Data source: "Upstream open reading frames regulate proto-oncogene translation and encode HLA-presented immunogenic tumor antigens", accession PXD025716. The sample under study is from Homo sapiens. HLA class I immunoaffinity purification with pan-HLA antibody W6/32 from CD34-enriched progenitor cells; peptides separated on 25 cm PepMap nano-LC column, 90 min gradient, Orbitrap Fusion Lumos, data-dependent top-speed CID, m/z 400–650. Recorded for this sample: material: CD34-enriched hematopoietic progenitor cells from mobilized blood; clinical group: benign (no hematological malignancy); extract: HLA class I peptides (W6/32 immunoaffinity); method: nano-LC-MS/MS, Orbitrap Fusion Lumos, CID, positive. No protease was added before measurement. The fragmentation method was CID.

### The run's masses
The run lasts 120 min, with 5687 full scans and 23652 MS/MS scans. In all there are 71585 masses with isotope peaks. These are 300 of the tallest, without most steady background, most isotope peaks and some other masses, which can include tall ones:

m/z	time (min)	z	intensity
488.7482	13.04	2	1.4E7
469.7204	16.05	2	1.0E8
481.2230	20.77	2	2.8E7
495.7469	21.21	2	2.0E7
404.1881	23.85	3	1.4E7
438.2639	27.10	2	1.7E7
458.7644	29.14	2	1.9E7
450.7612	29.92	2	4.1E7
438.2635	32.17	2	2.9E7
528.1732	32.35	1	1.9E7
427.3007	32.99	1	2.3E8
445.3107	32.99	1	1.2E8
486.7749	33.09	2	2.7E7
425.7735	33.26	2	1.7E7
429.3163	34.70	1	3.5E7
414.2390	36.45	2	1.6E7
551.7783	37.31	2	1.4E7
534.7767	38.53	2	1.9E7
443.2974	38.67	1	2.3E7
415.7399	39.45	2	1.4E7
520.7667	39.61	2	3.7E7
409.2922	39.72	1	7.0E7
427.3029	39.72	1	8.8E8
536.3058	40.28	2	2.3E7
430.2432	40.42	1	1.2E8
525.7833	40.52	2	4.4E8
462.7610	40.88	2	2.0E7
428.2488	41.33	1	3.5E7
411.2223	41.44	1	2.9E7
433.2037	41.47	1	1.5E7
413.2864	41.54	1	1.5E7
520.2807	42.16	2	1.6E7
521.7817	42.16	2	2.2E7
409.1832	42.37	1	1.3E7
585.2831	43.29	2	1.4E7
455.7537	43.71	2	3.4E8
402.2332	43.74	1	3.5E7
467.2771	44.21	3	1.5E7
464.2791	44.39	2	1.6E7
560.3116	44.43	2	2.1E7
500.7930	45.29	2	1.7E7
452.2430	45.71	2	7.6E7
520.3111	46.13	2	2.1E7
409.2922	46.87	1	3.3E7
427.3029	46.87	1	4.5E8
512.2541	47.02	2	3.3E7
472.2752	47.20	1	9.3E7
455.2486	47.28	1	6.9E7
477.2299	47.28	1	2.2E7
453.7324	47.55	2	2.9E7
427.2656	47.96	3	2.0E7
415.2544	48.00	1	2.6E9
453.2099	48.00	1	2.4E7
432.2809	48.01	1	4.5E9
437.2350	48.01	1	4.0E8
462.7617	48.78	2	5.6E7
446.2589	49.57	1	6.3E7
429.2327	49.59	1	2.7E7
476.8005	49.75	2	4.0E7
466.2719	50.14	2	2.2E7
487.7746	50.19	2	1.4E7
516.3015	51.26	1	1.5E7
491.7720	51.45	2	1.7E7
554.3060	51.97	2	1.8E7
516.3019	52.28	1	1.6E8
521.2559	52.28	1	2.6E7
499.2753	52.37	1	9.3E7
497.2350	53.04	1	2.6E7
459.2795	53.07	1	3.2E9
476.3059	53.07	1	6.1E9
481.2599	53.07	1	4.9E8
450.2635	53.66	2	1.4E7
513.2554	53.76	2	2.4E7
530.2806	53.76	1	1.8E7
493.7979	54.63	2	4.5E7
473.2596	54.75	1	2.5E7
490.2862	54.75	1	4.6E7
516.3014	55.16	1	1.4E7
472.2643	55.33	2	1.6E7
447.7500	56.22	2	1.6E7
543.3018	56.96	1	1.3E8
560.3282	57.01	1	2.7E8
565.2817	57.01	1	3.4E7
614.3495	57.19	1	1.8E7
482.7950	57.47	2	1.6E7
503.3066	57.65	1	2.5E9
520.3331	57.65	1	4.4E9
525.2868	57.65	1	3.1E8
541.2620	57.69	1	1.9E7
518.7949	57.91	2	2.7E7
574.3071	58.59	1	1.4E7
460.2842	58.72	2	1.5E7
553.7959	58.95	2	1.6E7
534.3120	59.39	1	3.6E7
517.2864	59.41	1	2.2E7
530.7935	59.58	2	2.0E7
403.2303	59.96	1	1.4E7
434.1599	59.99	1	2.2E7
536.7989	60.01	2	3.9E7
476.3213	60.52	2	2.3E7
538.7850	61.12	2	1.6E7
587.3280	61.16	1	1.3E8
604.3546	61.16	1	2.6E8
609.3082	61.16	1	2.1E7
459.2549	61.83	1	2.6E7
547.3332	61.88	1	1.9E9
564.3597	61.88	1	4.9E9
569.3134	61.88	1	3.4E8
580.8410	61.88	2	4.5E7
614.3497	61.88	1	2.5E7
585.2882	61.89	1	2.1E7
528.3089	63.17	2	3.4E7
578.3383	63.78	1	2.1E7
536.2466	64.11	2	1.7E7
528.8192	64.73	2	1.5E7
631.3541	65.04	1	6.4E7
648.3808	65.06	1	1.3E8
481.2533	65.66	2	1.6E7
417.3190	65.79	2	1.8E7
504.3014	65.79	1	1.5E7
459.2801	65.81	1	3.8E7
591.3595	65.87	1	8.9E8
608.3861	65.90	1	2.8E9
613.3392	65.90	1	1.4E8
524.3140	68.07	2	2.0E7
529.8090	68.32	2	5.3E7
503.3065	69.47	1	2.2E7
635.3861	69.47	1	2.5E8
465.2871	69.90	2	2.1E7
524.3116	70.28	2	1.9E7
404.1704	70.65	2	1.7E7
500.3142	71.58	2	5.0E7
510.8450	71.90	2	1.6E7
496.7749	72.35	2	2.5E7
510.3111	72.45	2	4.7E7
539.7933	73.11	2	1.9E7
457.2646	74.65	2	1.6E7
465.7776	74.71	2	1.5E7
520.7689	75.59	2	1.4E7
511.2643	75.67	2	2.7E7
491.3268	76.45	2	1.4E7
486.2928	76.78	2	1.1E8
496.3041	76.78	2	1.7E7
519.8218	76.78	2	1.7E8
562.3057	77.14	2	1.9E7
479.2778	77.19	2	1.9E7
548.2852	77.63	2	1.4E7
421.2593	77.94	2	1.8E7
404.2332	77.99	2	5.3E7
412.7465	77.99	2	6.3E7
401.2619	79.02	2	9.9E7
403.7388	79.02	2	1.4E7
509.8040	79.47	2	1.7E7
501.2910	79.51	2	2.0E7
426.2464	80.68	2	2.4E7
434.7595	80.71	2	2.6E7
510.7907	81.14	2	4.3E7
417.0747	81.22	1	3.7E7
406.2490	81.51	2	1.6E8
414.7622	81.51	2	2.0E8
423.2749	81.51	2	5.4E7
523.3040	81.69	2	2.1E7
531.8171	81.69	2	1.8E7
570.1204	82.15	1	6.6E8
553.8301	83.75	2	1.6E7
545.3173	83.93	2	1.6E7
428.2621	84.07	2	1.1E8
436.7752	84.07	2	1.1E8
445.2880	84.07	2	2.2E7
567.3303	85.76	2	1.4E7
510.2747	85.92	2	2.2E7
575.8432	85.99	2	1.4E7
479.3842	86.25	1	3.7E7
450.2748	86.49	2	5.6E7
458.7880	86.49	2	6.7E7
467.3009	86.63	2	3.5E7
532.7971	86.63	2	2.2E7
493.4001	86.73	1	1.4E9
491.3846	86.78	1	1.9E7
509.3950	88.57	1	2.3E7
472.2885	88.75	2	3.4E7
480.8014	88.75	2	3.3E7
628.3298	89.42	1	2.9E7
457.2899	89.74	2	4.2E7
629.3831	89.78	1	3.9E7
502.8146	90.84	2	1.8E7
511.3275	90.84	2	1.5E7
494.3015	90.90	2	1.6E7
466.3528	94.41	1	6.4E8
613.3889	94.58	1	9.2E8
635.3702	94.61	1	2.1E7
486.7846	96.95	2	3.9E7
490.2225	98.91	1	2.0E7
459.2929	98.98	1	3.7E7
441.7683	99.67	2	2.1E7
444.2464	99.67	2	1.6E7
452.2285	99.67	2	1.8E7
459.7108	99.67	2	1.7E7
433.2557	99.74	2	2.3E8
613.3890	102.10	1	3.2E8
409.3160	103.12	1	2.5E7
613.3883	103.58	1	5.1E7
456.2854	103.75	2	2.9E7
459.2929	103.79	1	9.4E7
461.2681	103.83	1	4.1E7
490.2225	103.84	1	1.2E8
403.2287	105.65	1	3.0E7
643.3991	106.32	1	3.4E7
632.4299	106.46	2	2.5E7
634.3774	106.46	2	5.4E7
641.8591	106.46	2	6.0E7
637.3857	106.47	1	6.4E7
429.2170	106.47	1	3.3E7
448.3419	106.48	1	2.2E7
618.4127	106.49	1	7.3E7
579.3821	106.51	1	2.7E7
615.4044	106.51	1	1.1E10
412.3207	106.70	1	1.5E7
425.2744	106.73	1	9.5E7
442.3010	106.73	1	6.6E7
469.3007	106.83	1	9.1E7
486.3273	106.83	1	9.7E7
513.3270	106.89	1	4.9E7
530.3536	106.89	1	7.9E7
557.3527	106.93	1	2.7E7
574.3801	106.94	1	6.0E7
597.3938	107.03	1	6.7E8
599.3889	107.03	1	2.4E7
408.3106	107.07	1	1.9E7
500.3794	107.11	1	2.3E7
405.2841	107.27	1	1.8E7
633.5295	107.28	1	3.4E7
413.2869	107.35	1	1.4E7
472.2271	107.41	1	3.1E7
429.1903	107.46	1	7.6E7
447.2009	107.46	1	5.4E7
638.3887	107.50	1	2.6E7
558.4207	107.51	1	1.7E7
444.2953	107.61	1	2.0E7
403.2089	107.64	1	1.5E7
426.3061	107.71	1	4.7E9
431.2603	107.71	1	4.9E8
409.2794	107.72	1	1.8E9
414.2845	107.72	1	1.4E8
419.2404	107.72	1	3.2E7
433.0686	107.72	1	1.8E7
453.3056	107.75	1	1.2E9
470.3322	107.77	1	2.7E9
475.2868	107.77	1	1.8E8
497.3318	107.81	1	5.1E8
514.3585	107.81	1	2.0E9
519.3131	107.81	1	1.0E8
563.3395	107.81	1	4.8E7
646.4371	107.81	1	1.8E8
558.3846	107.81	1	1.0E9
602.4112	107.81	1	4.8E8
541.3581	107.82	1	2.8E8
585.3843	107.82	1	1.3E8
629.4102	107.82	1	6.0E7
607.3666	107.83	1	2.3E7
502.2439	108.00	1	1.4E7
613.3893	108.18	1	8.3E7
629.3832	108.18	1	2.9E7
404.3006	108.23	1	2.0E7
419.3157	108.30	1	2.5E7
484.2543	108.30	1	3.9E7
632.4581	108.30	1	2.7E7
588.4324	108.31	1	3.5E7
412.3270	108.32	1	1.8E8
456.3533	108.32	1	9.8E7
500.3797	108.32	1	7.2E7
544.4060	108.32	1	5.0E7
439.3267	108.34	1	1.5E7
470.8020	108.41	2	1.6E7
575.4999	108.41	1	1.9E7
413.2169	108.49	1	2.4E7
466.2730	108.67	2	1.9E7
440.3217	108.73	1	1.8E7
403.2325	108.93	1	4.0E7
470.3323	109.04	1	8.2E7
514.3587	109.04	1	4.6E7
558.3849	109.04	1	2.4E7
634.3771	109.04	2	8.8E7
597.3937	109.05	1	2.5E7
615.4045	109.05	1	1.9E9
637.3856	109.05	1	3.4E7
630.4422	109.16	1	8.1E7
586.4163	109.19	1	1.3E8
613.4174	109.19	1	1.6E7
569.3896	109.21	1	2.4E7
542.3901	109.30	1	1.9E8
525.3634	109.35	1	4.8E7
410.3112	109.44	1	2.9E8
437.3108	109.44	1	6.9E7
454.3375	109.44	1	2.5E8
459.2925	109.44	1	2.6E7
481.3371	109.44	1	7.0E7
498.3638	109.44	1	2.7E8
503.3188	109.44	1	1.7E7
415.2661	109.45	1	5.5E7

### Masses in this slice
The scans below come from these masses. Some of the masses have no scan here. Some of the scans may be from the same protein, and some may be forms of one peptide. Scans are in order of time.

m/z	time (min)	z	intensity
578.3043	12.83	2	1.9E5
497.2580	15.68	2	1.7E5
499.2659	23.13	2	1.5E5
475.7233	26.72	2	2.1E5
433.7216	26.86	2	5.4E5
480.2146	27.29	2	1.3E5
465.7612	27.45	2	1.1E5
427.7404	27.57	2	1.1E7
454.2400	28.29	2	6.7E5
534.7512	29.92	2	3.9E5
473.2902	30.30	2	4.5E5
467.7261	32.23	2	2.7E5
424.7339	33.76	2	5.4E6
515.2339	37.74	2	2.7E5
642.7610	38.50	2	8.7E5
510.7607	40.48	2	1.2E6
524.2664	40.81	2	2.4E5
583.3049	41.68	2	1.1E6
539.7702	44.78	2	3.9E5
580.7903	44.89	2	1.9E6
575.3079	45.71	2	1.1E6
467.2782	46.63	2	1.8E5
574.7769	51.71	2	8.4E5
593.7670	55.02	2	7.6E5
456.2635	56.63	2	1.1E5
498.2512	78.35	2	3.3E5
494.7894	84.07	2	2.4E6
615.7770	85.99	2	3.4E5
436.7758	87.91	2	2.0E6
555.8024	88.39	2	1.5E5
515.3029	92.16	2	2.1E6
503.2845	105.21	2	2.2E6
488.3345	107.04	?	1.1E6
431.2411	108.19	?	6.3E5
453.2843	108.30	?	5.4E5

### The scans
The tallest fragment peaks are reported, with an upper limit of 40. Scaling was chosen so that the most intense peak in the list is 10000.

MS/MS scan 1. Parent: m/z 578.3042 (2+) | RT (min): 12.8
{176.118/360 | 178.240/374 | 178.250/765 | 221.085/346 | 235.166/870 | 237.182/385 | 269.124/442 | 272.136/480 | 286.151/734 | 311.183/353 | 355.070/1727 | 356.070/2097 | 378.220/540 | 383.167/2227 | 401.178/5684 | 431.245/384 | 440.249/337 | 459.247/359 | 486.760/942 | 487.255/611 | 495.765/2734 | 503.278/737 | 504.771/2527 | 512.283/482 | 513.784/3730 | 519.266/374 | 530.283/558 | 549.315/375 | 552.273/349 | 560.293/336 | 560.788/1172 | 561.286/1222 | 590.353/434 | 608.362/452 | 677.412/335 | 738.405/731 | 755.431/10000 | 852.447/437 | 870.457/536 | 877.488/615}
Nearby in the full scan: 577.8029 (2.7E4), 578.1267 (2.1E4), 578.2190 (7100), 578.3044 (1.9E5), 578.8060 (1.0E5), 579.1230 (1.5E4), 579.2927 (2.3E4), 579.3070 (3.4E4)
Peak labels: y3 = 459.247, y4 = 530.283, y6 = 755.431, y6++ = 378.220, y7 = 870.457, y8++ = 513.784, b2 = 286.151, b3 = 401.178, b8++ = 495.765, y6-NH3 = 738.405, y7-H2O = 852.447, b2-NH3 = 269.124, b3-H2O = 383.167, b8-H2O++ = 486.760, b8-NH3++ = 487.255, int RD = 272.136, int PKAHR = 590.353
Proposed peptide: ERDPKAHRF, probability 0.99
From: E3 SUMO-protein ligase RanBP2 (RANBP2, P49792) (or a close relative)

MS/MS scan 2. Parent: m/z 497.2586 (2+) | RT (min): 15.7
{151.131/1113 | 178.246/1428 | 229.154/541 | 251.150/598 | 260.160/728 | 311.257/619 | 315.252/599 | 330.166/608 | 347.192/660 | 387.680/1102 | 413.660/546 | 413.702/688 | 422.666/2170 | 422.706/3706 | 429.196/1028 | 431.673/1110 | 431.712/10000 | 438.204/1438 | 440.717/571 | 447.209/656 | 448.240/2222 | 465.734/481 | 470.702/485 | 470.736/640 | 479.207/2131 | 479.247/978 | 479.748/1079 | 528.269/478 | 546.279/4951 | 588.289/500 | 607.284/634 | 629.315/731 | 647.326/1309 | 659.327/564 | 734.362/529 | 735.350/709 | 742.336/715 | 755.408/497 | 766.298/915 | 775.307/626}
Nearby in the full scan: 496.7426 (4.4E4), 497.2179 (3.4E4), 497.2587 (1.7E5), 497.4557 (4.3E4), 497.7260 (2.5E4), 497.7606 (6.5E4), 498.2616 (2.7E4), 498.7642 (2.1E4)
Peak labels: y2 = 260.160, y3 = 347.192, y4 = 448.240, y7 = 755.408, b4 = 447.209, b5 = 546.279, b6 = 647.326, b7 = 734.362, b8++ = 431.712, y3-NH3 = 330.166, b4-H2O = 429.196, b5-H2O = 528.269, b6-H2O = 629.315, b8-H2O++ = 422.706
Proposed peptide: THHAVTSQL, probability 0.99
From: E3 ubiquitin-protein ligase HECTD1 (HECTD1, Q9ULT8)

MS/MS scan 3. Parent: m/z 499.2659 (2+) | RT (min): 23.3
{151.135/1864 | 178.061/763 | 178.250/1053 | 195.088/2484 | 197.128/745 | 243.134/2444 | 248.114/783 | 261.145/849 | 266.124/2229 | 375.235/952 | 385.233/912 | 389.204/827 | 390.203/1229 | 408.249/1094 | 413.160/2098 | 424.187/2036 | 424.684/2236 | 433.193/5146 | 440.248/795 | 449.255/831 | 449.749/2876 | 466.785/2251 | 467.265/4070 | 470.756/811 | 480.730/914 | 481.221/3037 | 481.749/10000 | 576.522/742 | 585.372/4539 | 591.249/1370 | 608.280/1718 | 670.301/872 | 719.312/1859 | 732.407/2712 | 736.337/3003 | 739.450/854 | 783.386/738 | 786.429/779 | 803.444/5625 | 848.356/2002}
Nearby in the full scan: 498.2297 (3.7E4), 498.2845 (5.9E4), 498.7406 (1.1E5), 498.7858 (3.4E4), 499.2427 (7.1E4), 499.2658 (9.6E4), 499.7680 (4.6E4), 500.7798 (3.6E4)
Peak labels: y3 = 375.235, y5 = 585.372, y6 = 732.407, y7 = 803.444, y8++ = 470.756, b2 = 195.088, b3 = 266.124, b4 = 413.160, b7++ = 390.203, y7-CH4SO = 739.450, b3-H2O = 248.114, precursor-CH4SO++ = 467.265
Proposed peptide: GHAM(ox)PIRSL, probability 0.99
From: Superkiller complex protein 8 (SKIC8, Q9GZS3)

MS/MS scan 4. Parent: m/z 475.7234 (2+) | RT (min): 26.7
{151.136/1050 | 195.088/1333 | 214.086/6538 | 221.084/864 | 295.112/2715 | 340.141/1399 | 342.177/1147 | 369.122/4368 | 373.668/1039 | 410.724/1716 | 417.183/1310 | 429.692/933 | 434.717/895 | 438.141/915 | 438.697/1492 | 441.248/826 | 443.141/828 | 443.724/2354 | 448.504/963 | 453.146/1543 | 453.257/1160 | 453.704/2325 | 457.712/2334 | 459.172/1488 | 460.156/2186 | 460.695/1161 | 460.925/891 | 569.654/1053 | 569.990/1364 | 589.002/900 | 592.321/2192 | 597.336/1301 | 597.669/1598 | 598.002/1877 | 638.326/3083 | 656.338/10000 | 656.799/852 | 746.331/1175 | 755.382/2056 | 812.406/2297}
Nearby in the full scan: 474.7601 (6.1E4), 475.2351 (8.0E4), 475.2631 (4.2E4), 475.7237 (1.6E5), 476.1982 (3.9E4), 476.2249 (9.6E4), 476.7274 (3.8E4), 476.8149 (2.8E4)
Peak labels: y3 = 342.177, y4 = 441.248, y6 = 656.338, b2 = 295.112, b6 = 746.331, b6++ = 373.668, b7++ = 417.183, y6-H2O = 638.326, precursor-CH4SO++ = 443.724
Proposed peptide: FM(ox)SQVHSV, probability 0.99
From: Carabin (TBC1D10C, Q8IV04)

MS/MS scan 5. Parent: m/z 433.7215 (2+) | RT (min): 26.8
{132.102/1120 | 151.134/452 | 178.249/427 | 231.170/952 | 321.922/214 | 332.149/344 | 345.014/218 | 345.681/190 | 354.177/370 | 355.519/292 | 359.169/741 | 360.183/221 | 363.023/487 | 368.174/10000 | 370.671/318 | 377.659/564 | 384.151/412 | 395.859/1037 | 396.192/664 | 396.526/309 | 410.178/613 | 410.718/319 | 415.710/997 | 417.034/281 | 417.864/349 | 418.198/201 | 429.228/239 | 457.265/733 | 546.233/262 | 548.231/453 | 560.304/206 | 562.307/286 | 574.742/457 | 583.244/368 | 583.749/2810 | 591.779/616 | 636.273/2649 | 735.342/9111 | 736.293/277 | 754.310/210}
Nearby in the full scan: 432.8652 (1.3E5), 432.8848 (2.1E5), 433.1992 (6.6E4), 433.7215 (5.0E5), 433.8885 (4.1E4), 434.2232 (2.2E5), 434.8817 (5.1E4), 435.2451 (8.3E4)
Peak labels: y1 = 132.102, y2 = 231.170, y4 = 457.265, b4 = 410.178, b6 = 636.273, b7 = 735.342, b7++ = 368.174, b7-H2O++ = 359.169
Proposed peptide: NHSAPEVL, probability 0.90
From: Nuclear receptor-interacting protein 1 (NRIP1, P48552)

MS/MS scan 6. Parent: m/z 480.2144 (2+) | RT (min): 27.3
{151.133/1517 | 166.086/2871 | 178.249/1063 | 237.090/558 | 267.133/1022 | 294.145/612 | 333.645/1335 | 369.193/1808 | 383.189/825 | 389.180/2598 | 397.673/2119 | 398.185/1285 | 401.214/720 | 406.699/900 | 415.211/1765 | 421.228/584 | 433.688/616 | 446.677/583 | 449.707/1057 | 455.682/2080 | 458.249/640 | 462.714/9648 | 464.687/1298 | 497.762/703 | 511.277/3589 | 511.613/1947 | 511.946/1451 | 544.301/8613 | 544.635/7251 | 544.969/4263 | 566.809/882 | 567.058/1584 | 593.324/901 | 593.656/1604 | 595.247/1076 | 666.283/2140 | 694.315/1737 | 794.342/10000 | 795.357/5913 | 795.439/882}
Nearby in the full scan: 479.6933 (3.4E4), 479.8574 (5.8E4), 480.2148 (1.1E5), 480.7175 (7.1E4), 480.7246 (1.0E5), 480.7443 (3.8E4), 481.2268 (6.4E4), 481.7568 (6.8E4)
Peak labels: y1 = 166.086, y2 = 294.145, b6 = 595.247, b7 = 666.283, b7++ = 333.645, b8 = 794.342, b8++ = 397.673
Proposed peptide: HAVGDDAQF, probability 0.55
From: Eukaryotic translation initiation factor 4E-binding protein 2 (EIF4EBP2, Q13542), if the peptide is right

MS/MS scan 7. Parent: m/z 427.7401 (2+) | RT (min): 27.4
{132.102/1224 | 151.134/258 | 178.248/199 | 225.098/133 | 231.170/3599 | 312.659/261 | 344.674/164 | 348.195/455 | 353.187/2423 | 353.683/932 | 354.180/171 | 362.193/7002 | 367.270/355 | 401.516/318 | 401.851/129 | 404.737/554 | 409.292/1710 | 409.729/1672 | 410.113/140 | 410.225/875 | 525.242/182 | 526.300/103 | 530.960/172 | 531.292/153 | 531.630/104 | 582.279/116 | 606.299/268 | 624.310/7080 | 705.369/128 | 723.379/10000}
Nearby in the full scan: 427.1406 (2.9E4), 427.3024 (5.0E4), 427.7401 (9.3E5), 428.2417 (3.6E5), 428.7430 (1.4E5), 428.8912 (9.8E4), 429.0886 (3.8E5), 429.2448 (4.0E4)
Peak labels: y1 = 132.102, y2 = 231.170, b2 = 225.098, b5 = 525.242, b6 = 624.310, b6++ = 312.659, b7 = 723.379, b7++ = 362.193, b6-H2O = 606.299, b7-H2O = 705.369, b7-H2O++ = 353.187, b7-NH3++ = 353.683
Proposed peptide: SHAQTVVL, probability 0.95
From: Small ribosomal subunit protein eS27 (RPS27, P42677) (or a close relative)

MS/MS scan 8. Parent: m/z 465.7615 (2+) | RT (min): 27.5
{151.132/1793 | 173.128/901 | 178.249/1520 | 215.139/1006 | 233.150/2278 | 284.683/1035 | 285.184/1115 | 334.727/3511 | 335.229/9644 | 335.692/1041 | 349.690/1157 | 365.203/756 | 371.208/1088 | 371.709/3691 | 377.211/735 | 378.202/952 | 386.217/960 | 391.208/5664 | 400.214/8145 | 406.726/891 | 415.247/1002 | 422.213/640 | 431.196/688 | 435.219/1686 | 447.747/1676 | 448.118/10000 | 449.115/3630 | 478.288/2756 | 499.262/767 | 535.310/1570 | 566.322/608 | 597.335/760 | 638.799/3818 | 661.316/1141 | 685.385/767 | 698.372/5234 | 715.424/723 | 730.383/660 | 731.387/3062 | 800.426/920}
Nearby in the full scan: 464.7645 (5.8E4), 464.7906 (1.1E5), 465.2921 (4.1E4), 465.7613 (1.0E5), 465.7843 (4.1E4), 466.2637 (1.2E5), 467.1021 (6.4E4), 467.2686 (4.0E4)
Peak labels: y2 = 233.150, y5 = 566.322, b3 = 365.203, b4 = 478.288, b5 = 535.310, b6 = 698.372, b6++ = 349.690, b7++ = 400.214, y2-H2O = 215.139, y3-H2O = 378.202, y4-H2O = 435.219, b7-H2O++ = 391.208
Proposed peptide: ARHLGYTL, probability 0.99
From: E3 ubiquitin-protein ligase HUWE1 (HUWE1, Q7Z6Z7)

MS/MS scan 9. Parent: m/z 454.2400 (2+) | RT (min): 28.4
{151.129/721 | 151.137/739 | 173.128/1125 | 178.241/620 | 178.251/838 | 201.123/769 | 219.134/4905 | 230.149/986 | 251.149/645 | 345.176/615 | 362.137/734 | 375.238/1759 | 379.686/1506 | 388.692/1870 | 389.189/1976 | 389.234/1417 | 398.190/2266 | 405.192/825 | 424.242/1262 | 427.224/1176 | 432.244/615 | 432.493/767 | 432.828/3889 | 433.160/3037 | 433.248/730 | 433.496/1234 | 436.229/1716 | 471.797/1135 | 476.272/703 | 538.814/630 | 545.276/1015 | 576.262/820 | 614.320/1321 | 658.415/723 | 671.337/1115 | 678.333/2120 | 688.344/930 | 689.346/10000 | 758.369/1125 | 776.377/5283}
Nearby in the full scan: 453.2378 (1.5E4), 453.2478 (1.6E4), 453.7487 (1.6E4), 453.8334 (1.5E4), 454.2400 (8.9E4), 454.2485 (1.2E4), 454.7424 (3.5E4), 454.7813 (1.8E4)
Peak labels: y2 = 219.134, y5 = 476.272, y7 = 678.333, b2 = 230.149, b3 = 345.176, b6 = 576.262, b7 = 689.346, b8 = 776.377, b8++ = 388.692, y2-H2O = 201.123, b7-H2O = 671.337, b8-H2O = 758.369, b8-H2O++ = 379.686
Proposed peptide: TKDSGSISL, probability 0.99
From: STE20-like serine/threonine-protein kinase (SLK, Q9H2G2)

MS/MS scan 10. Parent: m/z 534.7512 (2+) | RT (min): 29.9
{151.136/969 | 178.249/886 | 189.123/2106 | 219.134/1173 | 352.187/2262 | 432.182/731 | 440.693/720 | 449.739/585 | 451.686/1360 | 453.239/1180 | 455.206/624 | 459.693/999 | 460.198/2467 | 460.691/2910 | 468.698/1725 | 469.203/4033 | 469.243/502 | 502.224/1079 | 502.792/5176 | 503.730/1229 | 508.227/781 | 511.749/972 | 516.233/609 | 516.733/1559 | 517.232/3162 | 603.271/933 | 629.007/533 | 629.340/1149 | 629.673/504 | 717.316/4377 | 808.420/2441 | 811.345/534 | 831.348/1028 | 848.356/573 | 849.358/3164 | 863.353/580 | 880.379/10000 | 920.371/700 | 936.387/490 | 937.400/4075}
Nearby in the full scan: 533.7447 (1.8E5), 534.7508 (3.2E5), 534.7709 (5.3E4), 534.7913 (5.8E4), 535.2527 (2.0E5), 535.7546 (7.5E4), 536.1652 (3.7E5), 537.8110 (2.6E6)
Peak labels: y2 = 189.123, y3 = 352.187, y7 = 811.345, b4 = 502.224, b5 = 603.271, b6 = 717.316, b7 = 880.379, b7++ = 440.693, b8 = 937.400, b8++ = 469.203, b7-NH3 = 863.353, b7-NH3++ = 432.182, b8-NH3 = 920.371, b8-H2O++ = 460.198, b8-NH3++ = 460.691
Proposed peptide: TRDETNYGI, probability 0.99
From: Small ribosomal subunit protein RACK1 (RACK1, P63244)

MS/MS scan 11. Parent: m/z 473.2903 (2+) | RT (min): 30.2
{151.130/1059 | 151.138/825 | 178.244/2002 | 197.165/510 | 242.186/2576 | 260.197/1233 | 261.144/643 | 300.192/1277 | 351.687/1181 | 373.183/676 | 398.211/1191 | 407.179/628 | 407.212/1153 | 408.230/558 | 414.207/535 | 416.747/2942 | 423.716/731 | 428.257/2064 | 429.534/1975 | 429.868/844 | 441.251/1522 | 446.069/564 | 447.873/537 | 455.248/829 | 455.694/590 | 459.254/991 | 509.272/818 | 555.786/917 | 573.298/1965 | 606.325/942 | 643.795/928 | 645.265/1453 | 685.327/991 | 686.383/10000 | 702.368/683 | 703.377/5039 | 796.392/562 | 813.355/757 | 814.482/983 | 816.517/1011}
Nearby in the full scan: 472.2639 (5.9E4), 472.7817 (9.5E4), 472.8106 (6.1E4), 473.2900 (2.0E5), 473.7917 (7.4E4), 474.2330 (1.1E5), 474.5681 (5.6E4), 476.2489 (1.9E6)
Peak labels: y2 = 260.197, b3 = 373.183, b5 = 573.298, b6 = 686.383, b7 = 814.482, y2-H2O = 242.186
Proposed peptide: TRDTVLKL, probability 0.95
From: E3 ubiquitin-protein ligase HUWE1 (HUWE1, Q7Z6Z7)

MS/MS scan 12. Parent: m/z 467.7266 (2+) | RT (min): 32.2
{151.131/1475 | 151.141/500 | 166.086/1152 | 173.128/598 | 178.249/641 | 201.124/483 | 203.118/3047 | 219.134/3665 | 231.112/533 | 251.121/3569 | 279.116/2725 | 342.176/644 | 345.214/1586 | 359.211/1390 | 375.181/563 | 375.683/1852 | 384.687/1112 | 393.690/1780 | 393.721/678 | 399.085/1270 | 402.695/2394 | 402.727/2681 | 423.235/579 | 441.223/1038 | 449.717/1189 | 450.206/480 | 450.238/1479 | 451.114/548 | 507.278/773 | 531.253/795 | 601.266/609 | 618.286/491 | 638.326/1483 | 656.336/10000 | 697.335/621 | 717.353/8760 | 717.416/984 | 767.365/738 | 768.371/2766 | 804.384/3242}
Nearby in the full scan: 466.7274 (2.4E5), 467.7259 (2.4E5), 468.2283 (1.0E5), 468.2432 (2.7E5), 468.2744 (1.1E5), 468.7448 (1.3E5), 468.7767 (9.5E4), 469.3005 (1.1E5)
Compared with scan 4, the neutral mass is about 15.99 Da lighter. Recurring here: scan 4's y3 and y6. Shifted by that mass: that scan's b2 to 279.116.
Peak labels: y3 = 342.176, y6 = 656.336, b2 = 279.116, y4-H2O = 423.235, y6-H2O = 638.326, a2 = 251.121
Proposed peptide: FMSQVHSV, probability 0.90
From: Carabin (TBC1D10C, Q8IV04)
Probably co-isolated: DRSATSVSL, 2+, precursor 468.24. Ions: y2 = 219.134, b5 = 531.253, b6 = 618.286, b7 = 717.353, b8 = 804.384

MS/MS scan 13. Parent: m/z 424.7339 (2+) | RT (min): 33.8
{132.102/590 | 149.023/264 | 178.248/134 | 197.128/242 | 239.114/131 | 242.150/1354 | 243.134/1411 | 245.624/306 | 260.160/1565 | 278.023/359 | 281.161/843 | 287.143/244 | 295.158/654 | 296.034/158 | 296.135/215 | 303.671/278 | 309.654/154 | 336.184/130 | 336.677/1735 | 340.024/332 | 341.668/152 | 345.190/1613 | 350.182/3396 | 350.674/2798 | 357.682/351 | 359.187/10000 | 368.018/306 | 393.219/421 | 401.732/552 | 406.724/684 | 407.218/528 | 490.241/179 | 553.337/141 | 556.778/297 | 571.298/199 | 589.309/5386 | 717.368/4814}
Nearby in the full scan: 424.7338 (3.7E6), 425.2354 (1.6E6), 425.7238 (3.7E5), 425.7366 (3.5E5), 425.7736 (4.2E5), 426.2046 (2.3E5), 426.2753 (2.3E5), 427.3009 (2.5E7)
Peak labels: y1 = 132.102, y2 = 260.160, y5 = 553.337, b2 = 239.114, b3 = 296.135, b5 = 490.241, b5++ = 245.624, b6 = 589.309, b6++ = 295.158, b7 = 717.368, b7++ = 359.187, y2-H2O = 242.150, y2-NH3 = 243.134, b6-H2O = 571.298, b7-H2O++ = 350.182, b7-NH3++ = 350.674, int PV = 197.128
Proposed peptide: THGPPVQL, probability 0.99
From: Transducin-like enhancer protein 3 (TLE3, Q04726)

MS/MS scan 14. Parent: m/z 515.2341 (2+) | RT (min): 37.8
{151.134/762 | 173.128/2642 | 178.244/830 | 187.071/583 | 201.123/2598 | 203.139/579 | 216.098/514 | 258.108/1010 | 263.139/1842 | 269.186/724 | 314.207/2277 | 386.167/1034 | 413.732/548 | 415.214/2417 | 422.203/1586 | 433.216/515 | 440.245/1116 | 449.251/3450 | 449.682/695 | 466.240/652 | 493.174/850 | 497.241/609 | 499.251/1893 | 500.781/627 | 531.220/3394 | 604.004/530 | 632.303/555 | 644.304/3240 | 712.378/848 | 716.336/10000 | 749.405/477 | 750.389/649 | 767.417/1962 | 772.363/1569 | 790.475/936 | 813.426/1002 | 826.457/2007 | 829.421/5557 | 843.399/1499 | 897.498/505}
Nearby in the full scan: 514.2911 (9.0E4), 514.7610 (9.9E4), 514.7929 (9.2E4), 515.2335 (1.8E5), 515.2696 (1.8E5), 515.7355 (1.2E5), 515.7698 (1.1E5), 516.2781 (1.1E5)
Peak labels: y4 = 531.220, y5 = 644.304, y6 = 772.363, y7 = 843.399, y7++ = 422.203, b2 = 187.071, b3 = 258.108, b4 = 386.167, b5 = 499.251, b7-NH3 = 716.336
Proposed peptide: DAAQLPHDY, probability 0.99
From: Eukaryotic translation initiation factor 4E-binding protein 2 (EIF4EBP2, Q13542)

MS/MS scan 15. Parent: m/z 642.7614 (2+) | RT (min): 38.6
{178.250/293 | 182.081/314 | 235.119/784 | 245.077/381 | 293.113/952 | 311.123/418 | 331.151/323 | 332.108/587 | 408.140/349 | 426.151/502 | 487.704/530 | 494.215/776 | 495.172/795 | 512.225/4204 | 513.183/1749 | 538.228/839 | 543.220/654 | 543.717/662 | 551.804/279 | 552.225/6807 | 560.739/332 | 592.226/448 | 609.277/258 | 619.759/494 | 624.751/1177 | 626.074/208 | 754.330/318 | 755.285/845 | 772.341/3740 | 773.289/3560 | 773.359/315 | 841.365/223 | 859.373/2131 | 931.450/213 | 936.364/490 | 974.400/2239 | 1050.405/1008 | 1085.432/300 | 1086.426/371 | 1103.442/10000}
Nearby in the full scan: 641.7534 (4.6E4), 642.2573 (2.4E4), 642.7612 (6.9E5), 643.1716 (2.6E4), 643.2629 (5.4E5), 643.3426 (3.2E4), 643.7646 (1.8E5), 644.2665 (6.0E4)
Peak labels: y1 = 182.081, y2 = 311.123, y3 = 426.151, y4 = 513.183, y7 = 936.364, y8 = 1050.405, b2 = 235.119, b4 = 512.225, b5 = 609.277, b6 = 772.341, b7 = 859.373, b8 = 974.400, b8++ = 487.704, b9 = 1103.442, b9++ = 552.225, y2-H2O = 293.113, y3-H2O = 408.140, y4-H2O = 495.172, y6-H2O = 755.285, b3-H2O = 331.151, b4-H2O = 494.215, b6-H2O = 754.330, b7-H2O = 841.365, b9-H2O = 1085.432, b9-NH3 = 1086.426, b9-H2O++ = 543.220, b9-NH3++ = 543.717, int DE = 245.077, int SDE = 332.108, int NYPY = 538.228, int PYSDE = 592.226
Proposed peptide: HPNYPYSDEY, probability 0.99
From: Aldo-keto reductase family 1 member C3 (AKR1C3, P42330)

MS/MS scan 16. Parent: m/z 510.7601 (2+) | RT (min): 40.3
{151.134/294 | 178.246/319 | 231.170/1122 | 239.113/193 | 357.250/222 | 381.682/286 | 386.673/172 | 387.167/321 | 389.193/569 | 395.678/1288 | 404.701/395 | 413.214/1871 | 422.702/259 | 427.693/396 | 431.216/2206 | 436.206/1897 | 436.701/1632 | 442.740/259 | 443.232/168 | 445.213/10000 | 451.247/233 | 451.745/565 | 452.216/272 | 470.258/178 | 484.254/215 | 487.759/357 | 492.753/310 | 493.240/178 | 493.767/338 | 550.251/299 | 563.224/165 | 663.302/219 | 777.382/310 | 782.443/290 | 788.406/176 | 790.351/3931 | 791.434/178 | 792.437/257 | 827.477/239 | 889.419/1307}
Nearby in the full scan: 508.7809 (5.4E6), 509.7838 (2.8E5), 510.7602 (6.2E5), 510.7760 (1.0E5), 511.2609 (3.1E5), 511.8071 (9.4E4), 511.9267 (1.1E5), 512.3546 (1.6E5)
Peak labels: y2 = 231.170, y7 = 777.382, b5 = 563.224, b7 = 790.351, b7++ = 395.678, b8 = 889.419, b8++ = 445.213, b7-H2O++ = 386.673, b7-NH3++ = 387.167, b8-H2O++ = 436.206, b8-NH3++ = 436.701
Proposed peptide: SRDGM(ox)NIVL, probability 0.99
From: Integrator complex subunit 3 (INTS3, Q68E01)

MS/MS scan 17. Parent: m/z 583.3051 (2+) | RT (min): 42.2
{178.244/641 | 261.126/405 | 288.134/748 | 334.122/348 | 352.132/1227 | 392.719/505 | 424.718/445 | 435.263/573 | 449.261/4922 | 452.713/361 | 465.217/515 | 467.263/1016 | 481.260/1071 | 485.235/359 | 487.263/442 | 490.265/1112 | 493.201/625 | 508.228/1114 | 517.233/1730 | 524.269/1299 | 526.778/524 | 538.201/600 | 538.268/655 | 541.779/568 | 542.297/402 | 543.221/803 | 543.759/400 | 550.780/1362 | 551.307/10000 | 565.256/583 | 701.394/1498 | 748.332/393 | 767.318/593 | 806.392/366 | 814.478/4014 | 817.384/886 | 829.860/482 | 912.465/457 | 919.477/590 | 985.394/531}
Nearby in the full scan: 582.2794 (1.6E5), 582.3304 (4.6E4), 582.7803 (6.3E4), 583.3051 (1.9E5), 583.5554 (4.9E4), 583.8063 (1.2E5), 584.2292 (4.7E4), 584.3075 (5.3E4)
Peak labels: y2 = 352.132, y3 = 465.217, b4 = 487.263, b6 = 701.394, b7 = 814.478, b8++ = 481.260, y2-CH4SO = 288.134, y2-H2O = 334.122, precursor-CH4SO++ = 551.307
Proposed peptide: SRDKTIIM(ox)W, probability 0.99
From: Small ribosomal subunit protein RACK1 (RACK1, P63244)

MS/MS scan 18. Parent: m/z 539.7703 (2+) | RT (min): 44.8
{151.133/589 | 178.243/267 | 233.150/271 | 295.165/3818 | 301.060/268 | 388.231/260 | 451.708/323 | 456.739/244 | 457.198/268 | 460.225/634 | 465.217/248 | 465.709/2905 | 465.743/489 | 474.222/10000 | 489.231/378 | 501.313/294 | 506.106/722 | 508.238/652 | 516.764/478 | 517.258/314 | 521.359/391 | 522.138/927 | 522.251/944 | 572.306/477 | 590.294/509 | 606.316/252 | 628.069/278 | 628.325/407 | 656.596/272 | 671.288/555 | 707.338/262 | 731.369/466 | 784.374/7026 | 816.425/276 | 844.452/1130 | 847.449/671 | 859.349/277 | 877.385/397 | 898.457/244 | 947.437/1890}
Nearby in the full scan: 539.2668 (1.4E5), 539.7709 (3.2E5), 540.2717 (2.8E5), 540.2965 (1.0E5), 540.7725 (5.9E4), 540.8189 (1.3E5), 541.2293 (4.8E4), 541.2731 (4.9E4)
Peak labels: y2 = 295.165, b6 = 671.288, b7 = 784.374, b8 = 947.437, b8++ = 474.222, b8-H2O++ = 465.217, b8-NH3++ = 465.709
Proposed peptide: GHYQNALYL, probability 0.90
From: Coatomer subunit alpha (COPA, P53621)

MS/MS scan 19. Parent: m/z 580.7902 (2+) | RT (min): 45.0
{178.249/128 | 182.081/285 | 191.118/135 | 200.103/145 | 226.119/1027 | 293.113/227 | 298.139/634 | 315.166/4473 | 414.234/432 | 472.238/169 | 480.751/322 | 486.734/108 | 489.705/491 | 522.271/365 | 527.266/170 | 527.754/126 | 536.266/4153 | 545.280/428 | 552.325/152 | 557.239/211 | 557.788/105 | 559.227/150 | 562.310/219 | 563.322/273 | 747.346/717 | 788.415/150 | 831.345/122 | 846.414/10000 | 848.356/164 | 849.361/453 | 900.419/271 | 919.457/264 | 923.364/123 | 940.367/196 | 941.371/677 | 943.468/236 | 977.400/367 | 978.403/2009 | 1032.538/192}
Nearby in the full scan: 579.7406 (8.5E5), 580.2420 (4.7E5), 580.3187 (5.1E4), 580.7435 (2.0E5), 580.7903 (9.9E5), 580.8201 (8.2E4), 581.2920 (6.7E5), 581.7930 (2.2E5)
Peak labels: y3 = 315.166, y4 = 414.234, y8 = 900.419, b6 = 747.346, b7 = 846.414, b8 = 943.468, b8++ = 472.238, b9++ = 536.266, y2-H2O = 200.103, y3-NH3 = 298.139, b9-H2O++ = 527.266, b9-NH3++ = 527.754, int PQ = 226.119
Proposed peptide: FIYHGEVPQA, probability 0.99
From: MHC class II transactivator (CIITA, P33076)

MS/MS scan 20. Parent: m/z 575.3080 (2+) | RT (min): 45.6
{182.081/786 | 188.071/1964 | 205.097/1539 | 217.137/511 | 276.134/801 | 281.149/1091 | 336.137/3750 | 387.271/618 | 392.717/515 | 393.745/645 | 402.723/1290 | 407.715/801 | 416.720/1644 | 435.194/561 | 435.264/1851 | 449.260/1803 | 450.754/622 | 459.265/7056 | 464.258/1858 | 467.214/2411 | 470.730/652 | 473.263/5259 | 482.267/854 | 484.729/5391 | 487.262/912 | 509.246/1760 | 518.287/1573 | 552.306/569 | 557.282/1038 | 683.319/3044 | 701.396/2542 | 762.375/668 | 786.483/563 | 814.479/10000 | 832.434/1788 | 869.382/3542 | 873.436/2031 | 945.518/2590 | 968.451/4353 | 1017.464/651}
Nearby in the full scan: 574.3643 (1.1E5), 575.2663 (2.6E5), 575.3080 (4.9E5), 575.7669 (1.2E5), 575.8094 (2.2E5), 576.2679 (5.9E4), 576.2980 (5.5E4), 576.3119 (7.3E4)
Against scan 17, this peptide measures about 15.99 Da lighter. The peaks in common include that scan's b4, b6 and b7. Moved by the same mass, divided by the ion's charge: scan 17's b8++ to 473.263, y2 to 336.137.
Peak labels: y1 = 205.097, y2 = 336.137, b4 = 487.262, b6 = 701.396, b7 = 814.479, b8 = 945.518, b8++ = 473.263, b8-H2O++ = 464.258, a4 = 459.265, a7 = 786.483
Proposed peptide: SRDKTIIMW, probability 0.99
From: Small ribosomal subunit protein RACK1 (RACK1, P63244)
Probably co-isolated: M(ox)PPQNVGEVY, 2+, precursor 575.27. Ions: y1 = 182.081, y2 = 281.149, y4 = 467.214, b6 = 683.319, b8 = 869.382, b9 = 968.451

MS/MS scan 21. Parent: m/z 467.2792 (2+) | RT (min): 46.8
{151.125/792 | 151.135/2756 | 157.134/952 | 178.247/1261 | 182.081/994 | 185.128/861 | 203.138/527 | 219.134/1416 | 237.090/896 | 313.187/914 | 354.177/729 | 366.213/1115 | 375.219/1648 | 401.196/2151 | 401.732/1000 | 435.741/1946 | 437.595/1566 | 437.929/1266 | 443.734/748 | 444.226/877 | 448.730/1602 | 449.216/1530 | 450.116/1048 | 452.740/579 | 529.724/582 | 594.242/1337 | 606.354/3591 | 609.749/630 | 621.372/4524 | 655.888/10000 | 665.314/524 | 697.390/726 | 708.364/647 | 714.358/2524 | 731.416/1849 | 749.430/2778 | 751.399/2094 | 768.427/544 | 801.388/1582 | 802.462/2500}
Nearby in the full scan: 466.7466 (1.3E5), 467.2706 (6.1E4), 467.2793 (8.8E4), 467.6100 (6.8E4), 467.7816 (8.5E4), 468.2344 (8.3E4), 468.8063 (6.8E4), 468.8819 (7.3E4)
Peak labels: y2 = 203.138, y6 = 621.372, y7 = 749.430, y7++ = 375.219, b2 = 185.128, b3 = 313.187, b7 = 731.416, b7++ = 366.213, b8 = 802.462, b8++ = 401.732, a2 = 157.134
Proposed peptide: ALQPHLAAI, probability 0.99
From: Dynein axonemal assembly factor 5 (DNAAF5, Q86Y56)

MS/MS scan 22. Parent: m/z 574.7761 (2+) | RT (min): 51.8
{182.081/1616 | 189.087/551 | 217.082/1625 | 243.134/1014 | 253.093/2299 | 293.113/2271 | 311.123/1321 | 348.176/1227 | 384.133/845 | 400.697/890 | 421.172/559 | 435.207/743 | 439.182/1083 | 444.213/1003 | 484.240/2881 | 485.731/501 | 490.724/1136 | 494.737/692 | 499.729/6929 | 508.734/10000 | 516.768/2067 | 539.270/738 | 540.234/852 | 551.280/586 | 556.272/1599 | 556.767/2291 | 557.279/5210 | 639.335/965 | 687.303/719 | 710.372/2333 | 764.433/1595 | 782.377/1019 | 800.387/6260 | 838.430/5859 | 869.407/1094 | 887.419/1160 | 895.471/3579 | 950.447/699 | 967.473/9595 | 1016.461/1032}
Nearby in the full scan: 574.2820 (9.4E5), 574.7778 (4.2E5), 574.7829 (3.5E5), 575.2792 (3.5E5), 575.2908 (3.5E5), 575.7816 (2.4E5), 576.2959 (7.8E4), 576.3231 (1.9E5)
Peak labels: y1 = 182.081, y2 = 311.123, y3 = 439.182, b6 = 639.335, b7 = 710.372, b8 = 838.430, b9 = 967.473, y2-H2O = 293.113, y3-H2O = 421.172, b9-NH3 = 950.447
Proposed peptide: VPLEEAAQEY, probability 0.90
From: E3 ubiquitin-protein ligase TRIM21 (TRIM21, P19474)
Probably co-isolated: DHMRFISEL, 2+, precursor 574.28. Ions: b2 = 253.093, y3 = 348.176, b3 = 384.133, b4 = 540.234, b5 = 687.303, y6 = 764.433, b6 = 800.387, b7 = 887.419, y7 = 895.471, b8 = 1016.461

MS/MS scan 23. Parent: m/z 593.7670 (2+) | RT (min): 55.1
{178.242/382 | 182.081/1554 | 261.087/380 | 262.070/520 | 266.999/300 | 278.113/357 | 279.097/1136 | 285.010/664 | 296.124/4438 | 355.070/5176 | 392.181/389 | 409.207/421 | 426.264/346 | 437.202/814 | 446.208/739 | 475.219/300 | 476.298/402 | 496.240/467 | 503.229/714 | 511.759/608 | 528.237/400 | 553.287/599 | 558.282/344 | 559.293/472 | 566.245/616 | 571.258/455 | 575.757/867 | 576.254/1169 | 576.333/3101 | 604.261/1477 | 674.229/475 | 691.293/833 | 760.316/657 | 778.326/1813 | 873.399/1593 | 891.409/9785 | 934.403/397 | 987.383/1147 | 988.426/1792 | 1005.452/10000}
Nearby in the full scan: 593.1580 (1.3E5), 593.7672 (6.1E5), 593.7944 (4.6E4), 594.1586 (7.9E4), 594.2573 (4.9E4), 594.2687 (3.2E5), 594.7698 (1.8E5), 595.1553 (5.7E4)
Peak labels: y1 = 182.081, y2 = 296.124, y3 = 409.207, y4 = 496.240, b4 = 475.219, b5 = 604.261, b6 = 691.293, b7 = 778.326, b8 = 891.409, b9 = 1005.452, y2-H2O = 278.113, y2-NH3 = 279.097, y3-NH3 = 392.181, y5-NH3 = 566.245, b7-H2O = 760.316, b8-H2O = 873.399, b9-NH3 = 988.426
Proposed peptide: FPTEESSINY, probability 0.90; or PFTEESSINY, probability 0.05
The peaks leave doubt about the order of one residue pair.
From: E3 SUMO-protein ligase RanBP2 (RANBP2, P49792) (or a close relative)

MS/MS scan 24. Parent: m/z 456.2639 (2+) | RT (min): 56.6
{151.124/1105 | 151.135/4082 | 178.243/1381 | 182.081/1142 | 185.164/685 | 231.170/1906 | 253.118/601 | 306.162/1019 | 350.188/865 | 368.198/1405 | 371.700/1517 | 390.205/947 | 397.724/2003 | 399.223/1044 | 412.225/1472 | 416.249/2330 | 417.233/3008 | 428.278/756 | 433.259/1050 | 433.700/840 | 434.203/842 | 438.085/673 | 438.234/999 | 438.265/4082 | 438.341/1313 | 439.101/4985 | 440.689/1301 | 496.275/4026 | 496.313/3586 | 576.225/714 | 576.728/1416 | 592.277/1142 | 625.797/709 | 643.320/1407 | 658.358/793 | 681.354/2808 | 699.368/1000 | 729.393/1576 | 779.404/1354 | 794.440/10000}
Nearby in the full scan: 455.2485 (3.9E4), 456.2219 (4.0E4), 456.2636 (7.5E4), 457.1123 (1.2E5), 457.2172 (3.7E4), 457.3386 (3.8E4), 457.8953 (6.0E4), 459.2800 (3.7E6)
Peak labels: y2 = 231.170, y4 = 416.249, y7 = 699.368, b5 = 496.275, b7 = 681.354, b8 = 794.440, y4-NH3 = 399.223, a2 = 185.164
Proposed peptide: VLGPEGQLV, probability 0.98
From: Glycine N-acyltransferase-like protein 2 (GLYATL2, Q8WU03)

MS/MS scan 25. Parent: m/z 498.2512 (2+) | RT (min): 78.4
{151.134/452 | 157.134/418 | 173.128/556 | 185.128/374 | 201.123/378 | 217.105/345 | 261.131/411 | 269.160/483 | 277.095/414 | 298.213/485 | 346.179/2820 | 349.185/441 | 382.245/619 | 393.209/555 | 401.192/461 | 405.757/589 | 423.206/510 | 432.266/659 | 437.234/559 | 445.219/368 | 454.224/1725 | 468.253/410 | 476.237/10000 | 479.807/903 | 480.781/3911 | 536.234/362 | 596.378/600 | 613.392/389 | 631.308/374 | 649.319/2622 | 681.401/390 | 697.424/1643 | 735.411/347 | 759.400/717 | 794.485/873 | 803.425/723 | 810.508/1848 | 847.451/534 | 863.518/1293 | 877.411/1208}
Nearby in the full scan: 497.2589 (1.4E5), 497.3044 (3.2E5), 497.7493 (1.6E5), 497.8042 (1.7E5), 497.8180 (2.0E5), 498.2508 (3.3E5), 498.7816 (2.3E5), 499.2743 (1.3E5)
Peak labels: no ion series assigned
Proposed peptide: not identified
Some peaks fit a peptide that may have been co-isolated: AILTTLIHL, 2+, precursor 497.82. Ions: b2 = 185.128, y2 = 269.160, b3 = 298.213, y3 = 382.245, y5 = 596.378, b6 = 613.392, y6 = 697.424, y7 = 810.508

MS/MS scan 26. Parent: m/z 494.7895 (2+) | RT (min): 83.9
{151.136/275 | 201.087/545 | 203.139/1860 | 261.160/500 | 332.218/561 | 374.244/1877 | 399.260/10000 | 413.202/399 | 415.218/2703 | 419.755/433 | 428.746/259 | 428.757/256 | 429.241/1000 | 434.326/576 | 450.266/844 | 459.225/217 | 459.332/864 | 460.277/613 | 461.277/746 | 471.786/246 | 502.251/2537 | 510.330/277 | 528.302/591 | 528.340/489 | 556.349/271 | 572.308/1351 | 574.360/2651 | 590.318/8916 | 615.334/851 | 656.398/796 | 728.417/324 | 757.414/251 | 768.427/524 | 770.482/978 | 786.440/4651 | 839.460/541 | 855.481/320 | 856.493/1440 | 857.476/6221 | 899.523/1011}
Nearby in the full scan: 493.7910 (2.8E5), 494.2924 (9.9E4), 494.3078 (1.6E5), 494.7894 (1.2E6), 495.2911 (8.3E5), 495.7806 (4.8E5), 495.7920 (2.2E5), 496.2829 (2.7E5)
Peak labels: y2 = 203.139, y4 = 399.260, y5 = 528.302, y6 = 615.334, y7 = 728.417, b2 = 261.160, b3 = 374.244, b4 = 461.277, b5 = 590.318, b7 = 786.440, b8 = 857.476, b5-H2O = 572.308, b7-H2O = 768.427, b8-H2O = 839.460, int SEPV = 413.202
Proposed peptide: FLLSEPVAL, probability 0.99
From: Adhesion G-protein coupled receptor G1 (ADGRG1, Q9Y653)
Probably co-isolated: FLLLSPVEA, 2+, precursor 494.79. Ions: y4 = 415.218, y5 = 502.251, b5 = 574.360, b7 = 770.482, b8 = 899.523

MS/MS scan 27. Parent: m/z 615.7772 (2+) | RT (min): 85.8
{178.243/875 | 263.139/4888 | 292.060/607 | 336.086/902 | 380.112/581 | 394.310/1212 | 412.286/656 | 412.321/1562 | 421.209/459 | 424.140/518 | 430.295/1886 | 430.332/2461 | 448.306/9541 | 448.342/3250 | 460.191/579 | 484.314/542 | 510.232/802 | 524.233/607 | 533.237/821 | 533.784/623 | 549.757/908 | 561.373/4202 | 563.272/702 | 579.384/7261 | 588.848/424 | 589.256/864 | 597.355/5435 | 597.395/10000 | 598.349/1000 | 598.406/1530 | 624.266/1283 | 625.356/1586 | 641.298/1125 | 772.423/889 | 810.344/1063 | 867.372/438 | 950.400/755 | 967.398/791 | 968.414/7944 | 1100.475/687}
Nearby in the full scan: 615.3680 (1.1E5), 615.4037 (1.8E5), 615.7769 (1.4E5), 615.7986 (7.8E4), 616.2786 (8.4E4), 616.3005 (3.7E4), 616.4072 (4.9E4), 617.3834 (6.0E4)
Peak labels: y2 = 263.139, y4 = 421.209, b5 = 624.266, b6 = 810.344, b7 = 867.372, b8 = 968.414, b8-H2O = 950.400
Proposed peptide: FPYESWGTPF, probability 0.90
From: Dual specificity mitogen-activated protein kinase kinase 3 (MAP2K3, P46734)

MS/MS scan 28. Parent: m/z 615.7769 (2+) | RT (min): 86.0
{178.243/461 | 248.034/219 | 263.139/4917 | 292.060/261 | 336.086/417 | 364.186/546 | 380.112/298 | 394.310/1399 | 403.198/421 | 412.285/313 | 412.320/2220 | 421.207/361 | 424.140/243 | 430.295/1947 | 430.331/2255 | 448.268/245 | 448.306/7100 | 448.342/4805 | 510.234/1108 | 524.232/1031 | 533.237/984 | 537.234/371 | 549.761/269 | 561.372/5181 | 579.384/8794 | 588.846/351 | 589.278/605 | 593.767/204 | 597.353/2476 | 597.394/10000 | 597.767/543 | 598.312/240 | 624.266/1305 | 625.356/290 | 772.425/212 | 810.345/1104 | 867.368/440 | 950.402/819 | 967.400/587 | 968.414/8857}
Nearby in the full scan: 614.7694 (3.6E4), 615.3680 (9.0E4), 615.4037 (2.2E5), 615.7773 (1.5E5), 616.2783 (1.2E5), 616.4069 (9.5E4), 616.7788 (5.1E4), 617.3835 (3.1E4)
The same precursor as scan 27 and at about the same time. The peaks in common include scan 27's b5, b6, b7, b8, y2 and y4.
Peak labels: y2 = 263.139, y3 = 364.186, y4 = 421.207, b4 = 537.234, b5 = 624.266, b6 = 810.345, b7 = 867.368, b8 = 968.414, y4-H2O = 403.198, y5-H2O = 589.278, b8-H2O = 950.402
Proposed peptide: FPYESWGTPF, probability 0.99
From: Dual specificity mitogen-activated protein kinase kinase 3 (MAP2K3, P46734)

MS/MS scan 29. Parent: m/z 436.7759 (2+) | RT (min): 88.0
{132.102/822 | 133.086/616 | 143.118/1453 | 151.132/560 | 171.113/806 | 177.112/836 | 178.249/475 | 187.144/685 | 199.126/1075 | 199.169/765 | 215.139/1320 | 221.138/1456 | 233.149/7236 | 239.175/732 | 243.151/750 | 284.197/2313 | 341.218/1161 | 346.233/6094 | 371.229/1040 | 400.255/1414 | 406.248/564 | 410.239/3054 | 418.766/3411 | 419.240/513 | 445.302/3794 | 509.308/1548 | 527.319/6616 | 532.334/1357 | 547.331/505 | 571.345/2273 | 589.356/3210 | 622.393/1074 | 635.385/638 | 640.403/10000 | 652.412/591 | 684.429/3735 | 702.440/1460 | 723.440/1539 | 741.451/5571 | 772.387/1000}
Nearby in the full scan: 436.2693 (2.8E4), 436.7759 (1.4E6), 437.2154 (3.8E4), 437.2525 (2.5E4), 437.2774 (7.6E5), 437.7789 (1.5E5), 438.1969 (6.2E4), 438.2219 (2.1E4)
Peak labels: y1 = 132.102, y2 = 233.149, y3 = 346.233, y4 = 445.302, y5 = 532.334, y6 = 589.356, y7 = 702.440, b2 = 171.113, b3 = 284.197, b4 = 341.218, b6 = 527.319, b7 = 640.403, b8 = 741.451, y2-H2O = 215.139, y6-H2O = 571.345, y7-H2O = 684.429, b5-H2O = 410.239, b6-H2O = 509.308, b7-H2O = 622.393, b8-H2O = 723.440, a2 = 143.118, int LLGS = 371.229
Proposed peptide: GLLGSVLTI, probability 0.99
From: Nuclear receptor-interacting protein 1 (NRIP1, P48552)

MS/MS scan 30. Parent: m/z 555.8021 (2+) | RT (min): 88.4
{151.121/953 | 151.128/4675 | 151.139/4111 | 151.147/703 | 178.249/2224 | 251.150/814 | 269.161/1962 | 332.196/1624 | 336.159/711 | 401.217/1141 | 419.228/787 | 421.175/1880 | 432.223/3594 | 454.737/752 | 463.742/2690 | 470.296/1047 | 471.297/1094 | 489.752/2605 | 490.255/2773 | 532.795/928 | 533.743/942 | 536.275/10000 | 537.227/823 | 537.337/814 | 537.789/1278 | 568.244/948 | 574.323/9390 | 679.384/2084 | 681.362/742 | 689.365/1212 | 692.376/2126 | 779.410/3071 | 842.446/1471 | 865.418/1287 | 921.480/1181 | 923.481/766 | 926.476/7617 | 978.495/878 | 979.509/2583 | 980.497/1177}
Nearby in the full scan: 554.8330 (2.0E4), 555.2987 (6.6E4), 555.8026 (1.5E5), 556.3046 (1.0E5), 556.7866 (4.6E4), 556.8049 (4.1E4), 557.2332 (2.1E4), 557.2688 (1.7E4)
Peak labels: y2 = 269.161, y3 = 432.223, y5 = 692.376, y6 = 779.410, y7 = 926.476, y7++ = 463.742, b3 = 332.196, b4 = 419.228, b6 = 679.384, b7 = 842.446, b8 = 979.509, b8++ = 490.255, y2-H2O = 251.150, y7-H2O++ = 454.737, b4-H2O = 401.217
Proposed peptide: ALFSFLYHL, probability 0.99
From: E3 ubiquitin-protein ligase HUWE1 (HUWE1, Q7Z6Z7)

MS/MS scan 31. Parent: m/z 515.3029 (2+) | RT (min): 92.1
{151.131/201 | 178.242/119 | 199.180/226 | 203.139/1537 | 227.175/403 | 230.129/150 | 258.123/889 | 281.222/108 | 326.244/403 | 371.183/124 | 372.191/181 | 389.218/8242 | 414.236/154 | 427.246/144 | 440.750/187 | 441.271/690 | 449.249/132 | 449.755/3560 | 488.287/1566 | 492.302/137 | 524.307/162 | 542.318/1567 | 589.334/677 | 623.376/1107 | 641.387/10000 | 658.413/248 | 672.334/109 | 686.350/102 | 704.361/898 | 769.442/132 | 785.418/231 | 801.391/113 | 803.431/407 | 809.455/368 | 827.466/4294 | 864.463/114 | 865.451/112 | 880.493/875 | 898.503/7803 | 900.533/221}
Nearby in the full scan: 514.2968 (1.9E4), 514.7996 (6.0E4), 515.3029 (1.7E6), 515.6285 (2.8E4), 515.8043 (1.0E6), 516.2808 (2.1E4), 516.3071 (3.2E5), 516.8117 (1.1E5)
Peak labels: y2 = 203.139, y3 = 389.218, y4 = 488.287, y5 = 589.334, y6 = 704.361, y7 = 803.431, b2 = 227.175, b3 = 326.244, b4 = 441.271, b5 = 542.318, b6 = 641.387, b7 = 827.466, b8 = 898.503, y6-H2O = 686.350, y7-H2O = 785.418, b5-H2O = 524.307, b6-H2O = 623.376, b7-H2O = 809.455, b8-H2O = 880.493, a2 = 199.180, int WA-CO = 230.129, int WA = 258.123
Proposed peptide: ILVDTVWAL, probability 0.99
From: Importin subunit alpha-3 (KPNA4, O00629) (or a close relative)

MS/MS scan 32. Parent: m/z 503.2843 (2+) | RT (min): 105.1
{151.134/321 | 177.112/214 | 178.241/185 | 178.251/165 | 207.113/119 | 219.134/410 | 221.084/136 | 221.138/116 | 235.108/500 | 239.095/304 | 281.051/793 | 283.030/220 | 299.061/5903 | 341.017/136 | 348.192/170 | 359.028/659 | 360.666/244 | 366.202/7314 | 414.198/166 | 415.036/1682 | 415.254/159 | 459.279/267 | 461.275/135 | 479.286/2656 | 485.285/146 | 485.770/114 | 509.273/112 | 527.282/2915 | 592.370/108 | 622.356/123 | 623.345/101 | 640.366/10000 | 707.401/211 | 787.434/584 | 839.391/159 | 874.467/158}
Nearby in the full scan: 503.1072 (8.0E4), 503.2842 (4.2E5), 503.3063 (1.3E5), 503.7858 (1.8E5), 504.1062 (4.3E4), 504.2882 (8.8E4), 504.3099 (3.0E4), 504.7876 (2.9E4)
Peak labels: y2 = 219.134, y3 = 366.202, y4 = 479.286, y5 = 592.370, y6 = 707.401, b4 = 414.198, b5 = 527.282, b6 = 640.366, b7 = 787.434, b8 = 874.467, y3-H2O = 348.192, y4-H2O = 461.275, b5-H2O = 509.273, b6-H2O = 622.356, b6-NH3 = 623.345, int FS-CO = 207.113, int FS = 235.108
Proposed peptide: GLQDLLFSL, probability 0.95
From: MHC class II transactivator (CIITA, P33076)

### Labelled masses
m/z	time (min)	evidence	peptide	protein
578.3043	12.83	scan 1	ERDPKAHRF	RANBP2 (or a close relative)
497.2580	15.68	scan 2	THHAVTSQL	HECTD1
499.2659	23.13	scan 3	GHAM(ox)PIRSL	SKIC8
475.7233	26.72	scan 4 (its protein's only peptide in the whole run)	FM(ox)SQVHSV	TBC1D10C (rests on one peptide)
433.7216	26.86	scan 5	NHSAPEVL	NRIP1
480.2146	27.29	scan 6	HAVGDDAQF (uncertain)	EIF4EBP2, if the peptide is right
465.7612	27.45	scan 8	ARHLGYTL	HUWE1
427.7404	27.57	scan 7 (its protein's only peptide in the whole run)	SHAQTVVL	RPS27 (or a close relative) (rests on one peptide)
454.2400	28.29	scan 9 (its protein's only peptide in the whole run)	TKDSGSISL	SLK (rests on one peptide)
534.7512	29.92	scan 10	TRDETNYGI	RACK1
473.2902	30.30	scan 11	TRDTVLKL	HUWE1
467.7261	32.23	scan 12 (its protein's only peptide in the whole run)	FMSQVHSV	TBC1D10C (rests on one peptide)
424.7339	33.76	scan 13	THGPPVQL	TLE3
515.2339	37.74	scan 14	DAAQLPHDY	EIF4EBP2
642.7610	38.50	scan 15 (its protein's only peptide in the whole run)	HPNYPYSDEY	AKR1C3 (rests on one peptide)
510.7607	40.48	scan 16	SRDGM(ox)NIVL	INTS3
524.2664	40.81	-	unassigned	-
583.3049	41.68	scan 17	SRDKTIIM(ox)W	RACK1
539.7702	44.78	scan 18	GHYQNALYL	COPA
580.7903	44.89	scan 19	FIYHGEVPQA	CIITA
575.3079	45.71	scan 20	SRDKTIIMW	RACK1
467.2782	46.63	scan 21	ALQPHLAAI	DNAAF5
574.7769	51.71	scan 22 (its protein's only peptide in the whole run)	VPLEEAAQEY	TRIM21 (rests on one peptide)
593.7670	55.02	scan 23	FPTEESSINY	RANBP2 (or a close relative)
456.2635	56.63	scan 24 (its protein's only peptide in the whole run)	VLGPEGQLV	GLYATL2 (rests on one peptide)
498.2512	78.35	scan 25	unassigned	-
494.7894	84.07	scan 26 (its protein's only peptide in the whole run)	FLLSEPVAL	ADGRG1 (rests on one peptide)
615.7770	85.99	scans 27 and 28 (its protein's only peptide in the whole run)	FPYESWGTPF	MAP2K3 (rests on one peptide)
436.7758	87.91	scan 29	GLLGSVLTI	NRIP1
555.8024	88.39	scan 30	ALFSFLYHL	HUWE1
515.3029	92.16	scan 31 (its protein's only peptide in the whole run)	ILVDTVWAL	KPNA4 (or a close relative) (rests on one peptide)
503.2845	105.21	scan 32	GLQDLLFSL	CIITA
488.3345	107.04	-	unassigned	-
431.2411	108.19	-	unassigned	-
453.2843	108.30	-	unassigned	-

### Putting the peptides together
- Scans 1 and 23: 2 peptides of E3 SUMO-protein ligase RanBP2 (RANBP2, P49792). These scans cover residues 57-65 and 2600-2609 of its 3224 residues. Each could also come from a close relative.
- Scans 5 and 29: 2 peptides of Nuclear receptor-interacting protein 1 (NRIP1, P48552). These scans cover residues 883-890 and 1145-1153 of its 1158 residues.
- Scans 8, 11 and 30: 3 peptides of E3 ubiquitin-protein ligase HUWE1 (HUWE1, Q7Z6Z7). These scans cover residues 385-393, 3615-3622 and 3627-3634 of its 4374 residues.
- Scans 10, 17 and 20: 2 peptides of Small ribosomal subunit protein RACK1 (RACK1, P63244). These scans cover residues 35-43 and 46-54 of its 317 residues.
- Scans 19 and 32: 2 peptides of MHC class II transactivator (CIITA, P33076). These scans cover residues 254-263 and 464-472 of its 1130 residues.